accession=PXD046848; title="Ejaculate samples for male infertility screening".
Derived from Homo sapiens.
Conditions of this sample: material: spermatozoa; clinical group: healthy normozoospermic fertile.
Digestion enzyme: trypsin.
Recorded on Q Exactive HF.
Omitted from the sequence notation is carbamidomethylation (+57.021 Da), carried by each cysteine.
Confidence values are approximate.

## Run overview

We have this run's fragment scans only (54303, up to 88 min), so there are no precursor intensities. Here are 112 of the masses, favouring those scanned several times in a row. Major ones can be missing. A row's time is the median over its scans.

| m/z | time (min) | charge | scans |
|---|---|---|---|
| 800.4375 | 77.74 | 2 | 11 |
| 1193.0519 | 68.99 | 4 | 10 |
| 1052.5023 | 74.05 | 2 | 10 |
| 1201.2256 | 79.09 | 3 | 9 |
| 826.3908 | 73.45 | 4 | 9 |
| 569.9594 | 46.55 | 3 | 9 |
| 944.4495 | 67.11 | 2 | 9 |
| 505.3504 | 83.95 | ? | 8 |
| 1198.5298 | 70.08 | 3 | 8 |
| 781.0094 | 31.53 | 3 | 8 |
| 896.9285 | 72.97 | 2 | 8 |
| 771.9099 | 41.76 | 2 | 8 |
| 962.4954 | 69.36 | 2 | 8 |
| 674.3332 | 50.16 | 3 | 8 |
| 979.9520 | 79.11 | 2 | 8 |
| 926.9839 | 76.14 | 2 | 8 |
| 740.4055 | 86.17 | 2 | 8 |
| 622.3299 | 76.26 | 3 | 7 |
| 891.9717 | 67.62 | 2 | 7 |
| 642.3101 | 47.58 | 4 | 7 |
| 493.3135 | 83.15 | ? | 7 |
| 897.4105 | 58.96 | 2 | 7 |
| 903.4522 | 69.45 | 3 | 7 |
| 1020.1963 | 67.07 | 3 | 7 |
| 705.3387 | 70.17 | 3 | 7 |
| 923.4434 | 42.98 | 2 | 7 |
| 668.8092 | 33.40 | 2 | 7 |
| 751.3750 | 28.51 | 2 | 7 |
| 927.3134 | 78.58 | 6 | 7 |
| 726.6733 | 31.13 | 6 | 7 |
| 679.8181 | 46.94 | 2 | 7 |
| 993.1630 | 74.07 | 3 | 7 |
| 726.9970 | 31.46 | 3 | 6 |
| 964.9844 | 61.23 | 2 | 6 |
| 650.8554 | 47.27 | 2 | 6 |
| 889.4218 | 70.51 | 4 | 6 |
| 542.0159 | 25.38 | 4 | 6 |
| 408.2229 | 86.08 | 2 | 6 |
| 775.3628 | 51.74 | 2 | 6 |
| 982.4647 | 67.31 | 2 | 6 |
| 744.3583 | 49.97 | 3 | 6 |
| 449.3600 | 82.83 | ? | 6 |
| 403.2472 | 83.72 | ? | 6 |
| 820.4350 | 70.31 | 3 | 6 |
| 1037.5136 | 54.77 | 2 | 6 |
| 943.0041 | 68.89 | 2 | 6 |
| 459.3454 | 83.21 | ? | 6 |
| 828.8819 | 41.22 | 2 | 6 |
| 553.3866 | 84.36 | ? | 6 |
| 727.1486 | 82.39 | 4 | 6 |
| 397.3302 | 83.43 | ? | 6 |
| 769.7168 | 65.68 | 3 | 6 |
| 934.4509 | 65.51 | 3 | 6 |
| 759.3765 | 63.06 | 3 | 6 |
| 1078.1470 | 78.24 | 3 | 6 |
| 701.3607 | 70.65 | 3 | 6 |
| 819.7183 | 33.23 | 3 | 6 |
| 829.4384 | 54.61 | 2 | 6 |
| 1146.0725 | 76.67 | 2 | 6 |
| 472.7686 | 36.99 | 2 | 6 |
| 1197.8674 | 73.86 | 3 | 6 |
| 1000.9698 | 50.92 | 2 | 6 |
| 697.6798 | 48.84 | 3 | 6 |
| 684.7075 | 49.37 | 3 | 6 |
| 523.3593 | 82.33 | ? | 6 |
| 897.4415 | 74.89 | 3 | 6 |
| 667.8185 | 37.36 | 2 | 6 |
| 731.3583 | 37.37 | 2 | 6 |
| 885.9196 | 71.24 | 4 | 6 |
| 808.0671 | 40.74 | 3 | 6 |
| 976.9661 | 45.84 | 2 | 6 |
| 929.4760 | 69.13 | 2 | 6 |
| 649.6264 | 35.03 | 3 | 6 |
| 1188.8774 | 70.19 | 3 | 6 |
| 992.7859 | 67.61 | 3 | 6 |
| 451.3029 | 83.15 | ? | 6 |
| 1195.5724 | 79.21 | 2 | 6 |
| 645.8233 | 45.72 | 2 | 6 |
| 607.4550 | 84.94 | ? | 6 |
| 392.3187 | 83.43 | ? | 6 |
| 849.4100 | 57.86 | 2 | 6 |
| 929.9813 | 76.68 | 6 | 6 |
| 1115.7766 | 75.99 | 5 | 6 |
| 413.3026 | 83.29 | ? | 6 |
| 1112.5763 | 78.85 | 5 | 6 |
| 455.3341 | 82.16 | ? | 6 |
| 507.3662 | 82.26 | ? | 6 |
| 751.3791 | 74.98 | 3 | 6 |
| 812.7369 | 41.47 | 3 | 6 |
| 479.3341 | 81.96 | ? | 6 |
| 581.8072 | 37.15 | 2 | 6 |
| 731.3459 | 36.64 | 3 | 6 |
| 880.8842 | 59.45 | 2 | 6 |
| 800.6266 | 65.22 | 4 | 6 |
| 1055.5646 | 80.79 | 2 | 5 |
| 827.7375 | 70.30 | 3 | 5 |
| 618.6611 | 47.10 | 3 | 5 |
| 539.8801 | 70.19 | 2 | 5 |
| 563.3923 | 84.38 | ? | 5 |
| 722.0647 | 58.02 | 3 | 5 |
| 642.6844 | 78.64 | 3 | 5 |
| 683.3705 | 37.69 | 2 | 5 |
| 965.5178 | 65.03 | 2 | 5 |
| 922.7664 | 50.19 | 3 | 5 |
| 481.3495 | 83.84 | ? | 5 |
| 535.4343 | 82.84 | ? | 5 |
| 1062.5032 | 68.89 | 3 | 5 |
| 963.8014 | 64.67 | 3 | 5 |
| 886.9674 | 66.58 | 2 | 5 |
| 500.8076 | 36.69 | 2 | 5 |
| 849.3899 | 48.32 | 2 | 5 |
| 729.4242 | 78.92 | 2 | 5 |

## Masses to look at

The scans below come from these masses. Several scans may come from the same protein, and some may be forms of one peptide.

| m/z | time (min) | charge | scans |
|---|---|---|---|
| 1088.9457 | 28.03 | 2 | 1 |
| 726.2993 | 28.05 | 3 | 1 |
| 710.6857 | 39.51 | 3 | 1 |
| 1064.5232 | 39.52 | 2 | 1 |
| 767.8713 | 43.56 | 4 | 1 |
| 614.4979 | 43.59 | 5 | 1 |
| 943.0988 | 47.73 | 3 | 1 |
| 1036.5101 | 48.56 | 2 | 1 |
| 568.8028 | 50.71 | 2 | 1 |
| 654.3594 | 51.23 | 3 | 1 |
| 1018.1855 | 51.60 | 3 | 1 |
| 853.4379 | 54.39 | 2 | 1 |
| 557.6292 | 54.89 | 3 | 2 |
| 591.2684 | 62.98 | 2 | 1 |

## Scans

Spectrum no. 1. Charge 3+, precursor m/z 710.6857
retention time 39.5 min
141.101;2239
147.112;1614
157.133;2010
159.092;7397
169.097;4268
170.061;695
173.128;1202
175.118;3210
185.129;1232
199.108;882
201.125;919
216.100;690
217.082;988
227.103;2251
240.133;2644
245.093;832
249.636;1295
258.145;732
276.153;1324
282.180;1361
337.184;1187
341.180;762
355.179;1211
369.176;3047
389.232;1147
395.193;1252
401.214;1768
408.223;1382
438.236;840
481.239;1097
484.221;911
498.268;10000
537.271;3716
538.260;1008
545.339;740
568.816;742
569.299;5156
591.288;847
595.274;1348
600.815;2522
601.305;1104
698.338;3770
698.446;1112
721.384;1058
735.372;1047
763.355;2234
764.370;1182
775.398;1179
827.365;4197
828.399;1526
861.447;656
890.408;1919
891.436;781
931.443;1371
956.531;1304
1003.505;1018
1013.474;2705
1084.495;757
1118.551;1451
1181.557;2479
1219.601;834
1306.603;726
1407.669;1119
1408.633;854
Top hit: ALPAPAAEPEPAWEEAPPER as its M+2 isotope (99%)
Source protein: CMT1A duplicated region transcript 15 protein (CDRT15, Q96T59)
Explained peaks: 175.118 [y1], 401.214 [y3], 498.268 [y4], 249.636 [y4++], 569.299 [y5], 698.338 [y6], 1013.474 [y8], 1084.495 [y9], 1181.557 [y10], 591.288 [y10++], 1407.669 [y12], 185.129 [b2], 282.180 [b3], 721.384 [b8], 481.239 [y4-NH3], 276.153 [y5-H2O++], 157.133 [a2], 141.101 [PA-CO internal], 169.097 [PA internal], 199.108 [EP-CO internal], 227.103 [EP internal], 240.133 [APA internal], 337.184 [PAPA internal], 369.176 [PAAE internal], 395.193 [PEPA internal], 408.223 [PAPAA internal], 484.221 [EPAW internal], 595.274 [PAAEPE internal], 159.092 [immonium W]

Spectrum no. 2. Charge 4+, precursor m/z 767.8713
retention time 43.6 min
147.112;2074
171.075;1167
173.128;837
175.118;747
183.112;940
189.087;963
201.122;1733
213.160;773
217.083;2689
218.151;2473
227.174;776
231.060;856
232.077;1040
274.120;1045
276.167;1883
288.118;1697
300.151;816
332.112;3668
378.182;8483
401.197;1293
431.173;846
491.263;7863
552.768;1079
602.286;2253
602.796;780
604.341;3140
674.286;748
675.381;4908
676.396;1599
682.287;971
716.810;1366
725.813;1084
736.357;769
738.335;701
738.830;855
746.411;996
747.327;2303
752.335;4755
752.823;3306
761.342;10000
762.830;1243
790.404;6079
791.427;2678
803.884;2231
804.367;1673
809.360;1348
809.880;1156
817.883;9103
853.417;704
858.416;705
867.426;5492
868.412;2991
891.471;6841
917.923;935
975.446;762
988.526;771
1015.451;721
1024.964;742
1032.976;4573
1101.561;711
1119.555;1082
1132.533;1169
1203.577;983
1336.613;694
Top hit: LKENNHCHVACSALVTDDLTDAIICAK (99%)
Source protein: Lysozyme-like protein 2 (LYZL2, Q7Z4W2)
Explained peaks: 147.112 [y1], 218.151 [y2], 378.182 [y3], 491.263 [y4], 604.341 [y5], 675.381 [y6], 790.404 [y7], 891.471 [y8], 1119.555 [y10], 1132.533 [b9], 1203.577 [b10], 602.286 [b10++], 725.813 [b12++], 761.342 [b13++], 817.883 [b14++], 867.426 [b15++], 917.923 [b16++], 975.446 [b17++], 1032.976 [b18++], 201.122 [y2-NH3], 1101.561 [y10-H2O], 1015.451 [b8-H2O], 716.810 [b12-H2O++], 752.335 [b13-H2O++], 752.823 [b13-NH3++], 809.360 [b14-NH3++], 858.416 [b15-H2O++], 189.087 [TD-CO internal], 213.160 [LV internal], 217.083 [TD internal], 227.174 [II internal], 231.060 [DD internal], 274.120 [IC internal], 288.118 [TDA internal], 431.173 [VTDD internal]

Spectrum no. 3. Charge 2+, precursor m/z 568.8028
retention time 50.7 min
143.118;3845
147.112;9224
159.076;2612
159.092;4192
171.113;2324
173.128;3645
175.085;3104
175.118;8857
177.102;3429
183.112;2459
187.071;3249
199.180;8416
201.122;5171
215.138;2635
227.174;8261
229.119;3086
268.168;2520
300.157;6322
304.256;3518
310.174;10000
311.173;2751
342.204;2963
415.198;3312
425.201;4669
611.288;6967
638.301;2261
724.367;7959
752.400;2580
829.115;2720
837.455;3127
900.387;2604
Top hit: ADIILWDYK (99%)
Source protein: Cilia- and flagella-associated protein 52 (CFAP52, Q8N1V2)
Explained peaks: 147.112 [y1], 310.174 [y2], 425.201 [y3], 611.288 [y4], 724.367 [y5], 837.455 [y6], 187.071 [b2], 300.157 [b3], 159.076 [a2], 199.180 [II-CO internal], 201.122 [DI-CO internal], 227.174 [II internal], 229.119 [DI internal], 342.204 [DII internal], 415.198 [LWD internal], 159.092 [immonium W]

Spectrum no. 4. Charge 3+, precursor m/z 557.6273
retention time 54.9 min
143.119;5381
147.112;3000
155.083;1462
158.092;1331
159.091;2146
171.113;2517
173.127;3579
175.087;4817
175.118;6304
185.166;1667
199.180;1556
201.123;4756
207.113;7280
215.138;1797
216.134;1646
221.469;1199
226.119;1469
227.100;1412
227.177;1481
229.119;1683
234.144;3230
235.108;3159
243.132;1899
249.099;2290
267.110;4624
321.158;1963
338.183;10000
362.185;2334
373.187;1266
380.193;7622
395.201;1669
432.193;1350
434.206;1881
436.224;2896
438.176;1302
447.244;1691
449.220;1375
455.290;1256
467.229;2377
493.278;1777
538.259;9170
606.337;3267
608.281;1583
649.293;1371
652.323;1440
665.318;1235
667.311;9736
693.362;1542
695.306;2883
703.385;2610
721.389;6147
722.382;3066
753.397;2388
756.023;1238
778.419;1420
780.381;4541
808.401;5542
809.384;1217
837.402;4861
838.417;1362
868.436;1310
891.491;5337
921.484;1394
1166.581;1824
Top hit: EHLLLDLGLEAEYR (99%)
Source protein: Xaa-Pro aminopeptidase 1 (XPNPEP1, Q9NQW7)
Explained peaks: 175.118 [y1], 338.183 [y2], 467.229 [y3], 538.259 [y4], 667.311 [y5], 780.381 [y6], 837.402 [y7], 267.110 [b2], 380.193 [b3], 493.278 [b4], 721.389 [b6], 891.491 [b8], 158.092 [y1-NH3], 321.158 [y2-NH3], 449.220 [y3-H2O], 649.293 [y5-H2O], 249.099 [b2-H2O], 362.185 [b3-H2O], 703.385 [b6-H2O], 143.119 [LG-CO internal], 171.113 [LG internal], 199.180 [LL-CO internal], 201.123 [LD-CO internal], 215.138 [LE-CO internal], 227.177 [LL internal], 229.119 [LD internal], 243.132 [LE internal], 455.290 [LLLD internal]

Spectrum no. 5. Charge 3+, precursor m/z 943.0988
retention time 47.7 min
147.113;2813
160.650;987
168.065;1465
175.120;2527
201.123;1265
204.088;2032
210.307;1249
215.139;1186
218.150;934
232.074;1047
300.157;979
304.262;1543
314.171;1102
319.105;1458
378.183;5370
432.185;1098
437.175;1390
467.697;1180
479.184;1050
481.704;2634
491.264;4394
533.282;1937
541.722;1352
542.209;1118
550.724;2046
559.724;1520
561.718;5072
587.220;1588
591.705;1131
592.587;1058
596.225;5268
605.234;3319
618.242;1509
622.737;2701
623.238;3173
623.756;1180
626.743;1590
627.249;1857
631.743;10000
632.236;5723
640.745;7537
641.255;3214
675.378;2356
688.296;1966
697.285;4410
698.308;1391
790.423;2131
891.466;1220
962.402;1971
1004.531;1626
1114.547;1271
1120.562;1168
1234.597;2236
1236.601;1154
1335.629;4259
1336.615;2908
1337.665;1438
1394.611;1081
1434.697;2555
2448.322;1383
Compared with scan 2, the neutral mass is about 241.18 Da lighter. Shared peaks include scan 2's y1, y2, y3, y4, y6 and y8. Shifted by that mass, divided by the ion's charge: scan 2's b10 to 962.402 (b8 here), b10++ to 481.704 (b8++ here), b12++ to 605.234 (b10++ here), b13++ to 640.745 (b11++ here), b14++ to 697.285 (b12++ here).
Top hit: ENNHCHVACSALVTDDLTDAIICAK (99%)
Source protein: Lysozyme-like protein 2 (LYZL2, Q7Z4W2)
Explained peaks: 147.113 [y1], 218.150 [y2], 378.183 [y3], 491.264 [y4], 675.378 [y6], 790.423 [y7], 891.466 [y8], 1004.531 [y9], 1234.597 [y11], 1335.629 [y12], 1434.697 [y13], 962.402 [b8], 481.704 [b8++], 561.718 [b9++], 605.234 [b10++], 640.745 [b11++], 697.285 [b12++], 201.123 [y2-NH3], 319.105 [b5-H2O++], 437.175 [b7-H2O++], 596.225 [b10-H2O++], 631.743 [b11-H2O++], 632.236 [b11-NH3++], 688.296 [b12-H2O++], 215.139 [LT internal], 232.074 [AC internal], 300.157 [DAI internal]

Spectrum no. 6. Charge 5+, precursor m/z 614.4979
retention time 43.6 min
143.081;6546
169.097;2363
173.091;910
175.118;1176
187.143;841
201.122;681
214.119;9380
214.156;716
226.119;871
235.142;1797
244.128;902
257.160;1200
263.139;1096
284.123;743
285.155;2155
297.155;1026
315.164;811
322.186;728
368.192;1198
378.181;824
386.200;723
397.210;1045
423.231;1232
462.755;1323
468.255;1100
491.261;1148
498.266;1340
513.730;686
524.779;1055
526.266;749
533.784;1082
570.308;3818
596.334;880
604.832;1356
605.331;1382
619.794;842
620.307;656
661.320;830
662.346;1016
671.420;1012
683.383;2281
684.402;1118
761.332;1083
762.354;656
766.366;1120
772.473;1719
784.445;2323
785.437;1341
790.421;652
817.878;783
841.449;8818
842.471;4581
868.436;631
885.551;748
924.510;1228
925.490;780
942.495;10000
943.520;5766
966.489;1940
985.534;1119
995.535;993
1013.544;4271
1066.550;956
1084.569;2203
The same neutral mass as scan 2, at another charge and at about the same time. Recurring here: that scan's b13++, b14++, y3, y4 and y7.
Top hit: LKENNHCHVACSALVTDDLTDAIICAK (60%)
Source protein: Lysozyme-like protein 2 (LYZL2, Q7Z4W2), if the peptide is right
Explained peaks: 378.181 [y3], 491.261 [y4], 790.421 [y7], 761.332 [b13++], 817.878 [b14++], 201.122 [y2-NH3]
Another precursor seems to contribute: AAAATGTIFTFR [z=2] - 143.081 [b2], 175.118 [y1], 214.119 [b3], 285.155 [b4], 322.186 [y2], 386.200 [b5], 683.383 [y5], 841.449 [y7], 1013.544 [y9], 1084.569 [y10]

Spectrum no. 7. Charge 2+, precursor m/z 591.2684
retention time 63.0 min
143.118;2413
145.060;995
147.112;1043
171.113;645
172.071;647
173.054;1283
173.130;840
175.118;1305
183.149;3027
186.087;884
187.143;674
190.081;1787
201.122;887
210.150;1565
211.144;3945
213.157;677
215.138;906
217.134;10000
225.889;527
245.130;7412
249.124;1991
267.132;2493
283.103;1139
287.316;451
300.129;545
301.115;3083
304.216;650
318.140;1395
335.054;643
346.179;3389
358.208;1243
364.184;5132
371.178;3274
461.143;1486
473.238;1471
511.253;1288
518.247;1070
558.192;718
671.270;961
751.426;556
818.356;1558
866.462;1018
Top hit: DGQCPLFPFT (99%)
Source protein: WAP four-disulfide core domain protein 8 (WFDC8, Q8IUA0)
Explained peaks: 267.132 [y2], 364.184 [y3], 511.253 [y4], 173.054 [b2], 301.115 [b3], 461.143 [b4], 558.192 [b5], 671.270 [b6], 818.356 [b7], 249.124 [y2-H2O], 346.179 [y3-H2O], 283.103 [b3-H2O], 145.060 [a2], 358.208 [PLF internal]

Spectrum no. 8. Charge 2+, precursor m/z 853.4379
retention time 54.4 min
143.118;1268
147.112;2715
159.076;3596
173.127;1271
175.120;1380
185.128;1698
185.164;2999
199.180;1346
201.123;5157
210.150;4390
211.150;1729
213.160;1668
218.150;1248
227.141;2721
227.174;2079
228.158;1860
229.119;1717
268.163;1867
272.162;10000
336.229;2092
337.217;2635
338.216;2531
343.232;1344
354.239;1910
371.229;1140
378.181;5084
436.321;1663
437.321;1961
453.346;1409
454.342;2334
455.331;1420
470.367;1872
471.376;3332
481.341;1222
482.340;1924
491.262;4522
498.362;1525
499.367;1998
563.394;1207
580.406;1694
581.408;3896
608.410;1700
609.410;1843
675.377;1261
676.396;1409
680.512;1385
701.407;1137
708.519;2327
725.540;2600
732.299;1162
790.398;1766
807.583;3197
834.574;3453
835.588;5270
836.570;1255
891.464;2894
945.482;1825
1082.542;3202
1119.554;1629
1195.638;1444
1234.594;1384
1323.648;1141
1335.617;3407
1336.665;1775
Against scan 5, the neutral mass is about 1121.41 Da lighter. The peaks in common include that scan's y1, y2, y3, y4, y6, y8 and y11.
Top hit: SALVTDDLTDAIICAK (99%)
Source protein: Lysozyme-like protein 2 (LYZL2, Q7Z4W2)
Explained peaks: 147.112 [y1], 218.150 [y2], 378.181 [y3], 491.262 [y4], 675.377 [y6], 790.398 [y7], 891.464 [y8], 1119.554 [y10], 1234.594 [y11], 159.076 [b2], 272.162 [b3], 371.229 [b4], 201.123 [y2-NH3], 343.232 [a4]

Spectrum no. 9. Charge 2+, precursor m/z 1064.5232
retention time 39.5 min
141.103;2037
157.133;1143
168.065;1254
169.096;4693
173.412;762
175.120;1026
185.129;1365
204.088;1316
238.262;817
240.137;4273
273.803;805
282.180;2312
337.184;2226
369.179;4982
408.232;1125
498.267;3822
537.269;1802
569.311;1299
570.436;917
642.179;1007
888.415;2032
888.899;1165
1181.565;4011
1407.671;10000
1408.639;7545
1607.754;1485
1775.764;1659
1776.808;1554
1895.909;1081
Top hit: ALPAPAAEPEPAWEEAPPER (90%)
Source protein: CMT1A duplicated region transcript 15 protein (CDRT15, Q96T59)
Explained peaks: 175.120 [y1], 498.267 [y4], 569.311 [y5], 1181.565 [y10], 1407.671 [y12], 1607.754 [y14], 888.415 [y16++], 185.129 [b2], 282.180 [b3], 157.133 [a2], 141.103 [PA-CO internal], 169.096 [PA internal], 240.137 [APA internal], 369.179 [PAAE internal], 537.269 [PAPAAE internal]

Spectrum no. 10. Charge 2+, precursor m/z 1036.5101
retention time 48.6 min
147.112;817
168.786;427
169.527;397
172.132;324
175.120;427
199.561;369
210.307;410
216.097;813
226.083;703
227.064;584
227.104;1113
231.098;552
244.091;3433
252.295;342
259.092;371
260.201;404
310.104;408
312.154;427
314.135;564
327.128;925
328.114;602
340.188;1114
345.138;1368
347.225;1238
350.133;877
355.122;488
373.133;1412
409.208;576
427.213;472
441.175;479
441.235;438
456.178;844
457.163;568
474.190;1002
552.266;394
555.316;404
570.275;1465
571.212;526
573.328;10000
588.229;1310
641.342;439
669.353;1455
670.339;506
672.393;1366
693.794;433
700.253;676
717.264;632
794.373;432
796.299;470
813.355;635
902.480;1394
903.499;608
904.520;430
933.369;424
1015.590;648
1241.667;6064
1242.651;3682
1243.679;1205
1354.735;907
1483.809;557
Top hit: DQTNEELPEITEVPESIK as its M+1 isotope (99%)
Source protein: CMT1A duplicated region transcript 15 protein (CDRT15, Q96T59)
Explained peaks: 147.112 [y1], 260.201 [y2], 347.225 [y3], 573.328 [y5], 672.393 [y6], 902.480 [y8], 1241.667 [y11], 1354.735 [y12], 1483.809 [y13], 244.091 [b2], 345.138 [b3], 588.229 [b5], 717.264 [b6], 555.316 [y5-H2O], 669.353 [y12-NH3++], 226.083 [b2-H2O], 227.064 [b2-NH3], 327.128 [b3-H2O], 328.114 [b3-NH3], 441.175 [b4-H2O], 700.253 [b6-NH3], 216.097 [a2], 227.104 [PE internal], 231.098 [TE internal], 259.092 [EE internal], 314.135 [PES internal], 340.188 [ELP internal], 355.122 [NEE-H2O internal], 373.133 [NEE internal], 441.235 [PEIT internal], 570.275 [PEITE internal]

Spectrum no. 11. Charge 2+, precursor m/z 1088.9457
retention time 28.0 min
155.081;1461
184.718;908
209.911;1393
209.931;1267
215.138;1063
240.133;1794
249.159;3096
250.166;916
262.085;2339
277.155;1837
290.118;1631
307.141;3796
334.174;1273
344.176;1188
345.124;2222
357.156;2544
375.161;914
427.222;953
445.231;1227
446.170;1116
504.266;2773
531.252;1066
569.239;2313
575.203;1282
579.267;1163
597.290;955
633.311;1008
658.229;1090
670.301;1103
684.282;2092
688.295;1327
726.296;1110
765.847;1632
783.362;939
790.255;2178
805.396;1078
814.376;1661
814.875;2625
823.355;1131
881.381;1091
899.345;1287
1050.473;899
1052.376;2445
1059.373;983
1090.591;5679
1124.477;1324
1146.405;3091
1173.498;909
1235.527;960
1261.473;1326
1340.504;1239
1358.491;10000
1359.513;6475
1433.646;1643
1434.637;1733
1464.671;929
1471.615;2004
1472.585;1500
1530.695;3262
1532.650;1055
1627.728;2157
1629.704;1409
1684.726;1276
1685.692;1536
Top hit: LTCTTELPDSCNTDFDCK (90%)
Source protein: WAP four-disulfide core domain protein 8 (WFDC8, Q8IUA0)
Explained peaks: 307.141 [y2], 569.239 [y4], 899.345 [y7], 1059.373 [y8], 1146.405 [y9], 1358.491 [y11], 215.138 [b2], 375.161 [b3], 290.118 [y2-NH3], 1340.504 [y11-H2O], 357.156 [b3-H2O], 688.295 [b6-H2O]

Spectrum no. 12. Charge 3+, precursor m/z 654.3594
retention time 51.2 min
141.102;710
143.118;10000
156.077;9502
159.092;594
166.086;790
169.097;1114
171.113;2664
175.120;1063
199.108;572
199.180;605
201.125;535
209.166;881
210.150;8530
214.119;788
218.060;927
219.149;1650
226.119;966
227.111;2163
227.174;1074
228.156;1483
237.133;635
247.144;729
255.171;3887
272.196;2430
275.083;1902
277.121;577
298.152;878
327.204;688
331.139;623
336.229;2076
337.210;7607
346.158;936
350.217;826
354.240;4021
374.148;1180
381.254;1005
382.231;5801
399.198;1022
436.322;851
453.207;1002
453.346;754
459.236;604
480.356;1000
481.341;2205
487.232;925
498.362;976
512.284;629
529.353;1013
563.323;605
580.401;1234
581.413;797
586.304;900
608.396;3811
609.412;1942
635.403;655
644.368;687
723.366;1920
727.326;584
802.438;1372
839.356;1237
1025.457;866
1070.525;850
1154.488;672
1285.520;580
Top hit: ISPGNQYIVSVSADGAILR as its M+1 isotope (45%)
Source protein: Cilia- and flagella-associated protein 52 (CFAP52, Q8N1V2), if the peptide is right
Explained peaks: 175.120 [y1], 529.353 [y5], 644.368 [y6], 802.438 [y8], 201.125 [b2], 228.156 [y4-NH3++]

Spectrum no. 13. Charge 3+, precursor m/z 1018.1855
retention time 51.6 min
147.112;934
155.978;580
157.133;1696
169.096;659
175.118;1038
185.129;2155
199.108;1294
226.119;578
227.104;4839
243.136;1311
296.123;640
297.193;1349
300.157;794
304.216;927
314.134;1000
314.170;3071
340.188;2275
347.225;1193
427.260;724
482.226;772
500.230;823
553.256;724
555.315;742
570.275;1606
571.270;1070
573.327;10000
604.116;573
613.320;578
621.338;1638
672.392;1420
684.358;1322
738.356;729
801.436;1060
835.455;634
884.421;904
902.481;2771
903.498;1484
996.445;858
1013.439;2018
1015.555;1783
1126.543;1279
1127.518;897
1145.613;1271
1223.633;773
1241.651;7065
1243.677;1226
Top hit: ALELEGAPAKDQTNEELPEITEVPESIK as its M+2 isotope (80%) or ALELEGAPAKDQTN(+0.98)EELPEITEVPESIK as its M+1 isotope (15%)
Deamidation and a 13C precursor both add about 1 Da.
Source protein: CMT1A duplicated region transcript 15 protein (CDRT15, Q96T59)
Explained peaks under the best match: 147.112 [y1], 347.225 [y3], 573.327 [y5], 672.392 [y6], 801.436 [y7], 902.481 [y8], 1015.555 [y9], 1241.651 [y11], 621.338 [y11++], 185.129 [b2], 314.170 [b3], 427.260 [b4], 613.320 [b6], 684.358 [b7], 1223.633 [b12], 555.315 [y5-H2O], 157.133 [a2], 169.096 [AP internal], 199.108 [PE-CO internal], 226.119 [GAP internal], 227.104 [PE internal], 243.136 [LE internal], 296.123 [PES-H2O internal], 297.193 [PAK internal], 300.157 [LEG internal], 314.134 [PES internal], 340.188 [ELP internal], 570.275 [PEITE internal]

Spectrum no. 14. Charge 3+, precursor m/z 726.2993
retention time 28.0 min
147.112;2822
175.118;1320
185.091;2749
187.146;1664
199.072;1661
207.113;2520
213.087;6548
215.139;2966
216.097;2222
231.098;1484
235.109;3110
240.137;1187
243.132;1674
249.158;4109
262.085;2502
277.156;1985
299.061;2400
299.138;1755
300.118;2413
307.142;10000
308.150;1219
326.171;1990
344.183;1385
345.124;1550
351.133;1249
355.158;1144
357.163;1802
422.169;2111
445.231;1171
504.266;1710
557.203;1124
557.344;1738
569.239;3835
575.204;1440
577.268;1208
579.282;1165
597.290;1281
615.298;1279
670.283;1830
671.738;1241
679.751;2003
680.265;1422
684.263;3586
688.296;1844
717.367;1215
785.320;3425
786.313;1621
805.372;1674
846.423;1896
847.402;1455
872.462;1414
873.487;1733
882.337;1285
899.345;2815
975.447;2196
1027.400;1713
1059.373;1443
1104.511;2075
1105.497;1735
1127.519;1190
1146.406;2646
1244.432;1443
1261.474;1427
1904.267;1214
Same neutral mass as scan 11, in a different charge state and at about the same time. The peaks in common include that scan's b2, y2, y4, y7, y8 and y9.
Top hit: LTCTTELPDSCNTDFDCK (99%)
Source protein: WAP four-disulfide core domain protein 8 (WFDC8, Q8IUA0)
Explained peaks: 147.112 [y1], 307.142 [y2], 422.169 [y3], 569.239 [y4], 684.263 [y5], 785.320 [y6], 899.345 [y7], 1059.373 [y8], 1146.406 [y9], 679.751 [y11++], 215.139 [b2], 577.268 [b5], 882.337 [y7-NH3], 1244.432 [y10-NH3], 357.163 [b3-H2O], 688.296 [b6-H2O], 187.146 [a2], 300.118 [PDS internal], 326.171 [LPD internal], 344.183 [TEL internal], 445.231 [TTEL internal]

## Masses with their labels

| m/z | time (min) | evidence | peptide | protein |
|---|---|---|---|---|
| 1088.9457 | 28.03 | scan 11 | LTCTTELPDSCNTDFDCK | WFDC8 |
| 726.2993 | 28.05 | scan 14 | LTCTTELPDSCNTDFDCK | WFDC8 |
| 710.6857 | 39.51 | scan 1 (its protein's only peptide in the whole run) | ALPAPAAEPEPAWEEAPPER as its M+2 isotope | CDRT15 (rests on one peptide) |
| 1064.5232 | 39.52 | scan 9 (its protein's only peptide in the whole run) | ALPAPAAEPEPAWEEAPPER | CDRT15 (rests on one peptide) |
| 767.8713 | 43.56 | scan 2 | LKENNHCHVACSALVTDDLTDAIICAK | LYZL2 |
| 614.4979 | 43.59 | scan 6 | LKENNHCHVACSALVTDDLTDAIICAK (uncertain) | LYZL2, if the peptide is right |
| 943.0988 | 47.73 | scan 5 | ENNHCHVACSALVTDDLTDAIICAK | LYZL2 |
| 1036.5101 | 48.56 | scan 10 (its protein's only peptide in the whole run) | DQTNEELPEITEVPESIK as its M+1 isotope | CDRT15 (rests on one peptide) |
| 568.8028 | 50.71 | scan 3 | ADIILWDYK | CFAP52 |
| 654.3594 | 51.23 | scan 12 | ISPGNQYIVSVSADGAILR as its M+1 isotope (only a guess) | CFAP52, if the peptide is right |
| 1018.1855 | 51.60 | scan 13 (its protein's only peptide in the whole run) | ALELEGAPAKDQTNEELPEITEVPESIK as its M+2 isotope (uncertain) | CDRT15 (rests on one peptide) |
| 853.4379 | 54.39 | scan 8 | SALVTDDLTDAIICAK | LYZL2 |
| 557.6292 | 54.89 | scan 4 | EHLLLDLGLEAEYR | XPNPEP1 |
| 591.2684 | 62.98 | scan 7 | DGQCPLFPFT | WFDC8 |

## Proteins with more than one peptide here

- Scans 1, 9, 10 and 13: 3 peptides of CMT1A duplicated region transcript 15 protein (CDRT15, Q96T59). These scans cover residues 97-144 of its 188 residues.
- Scans 2, 5 and 8: 3 peptides of Lysozyme-like protein 2 (LYZL2, Q7Z4W2). These scans cover residues 88-114 of its 148 residues. Scan 6 may belong here too.
- Scans 7, 11 and 14: 2 peptides of WAP four-disulfide core domain protein 8 (WFDC8, Q8IUA0). These scans cover residues 56-73 and 151-160 of its 241 residues.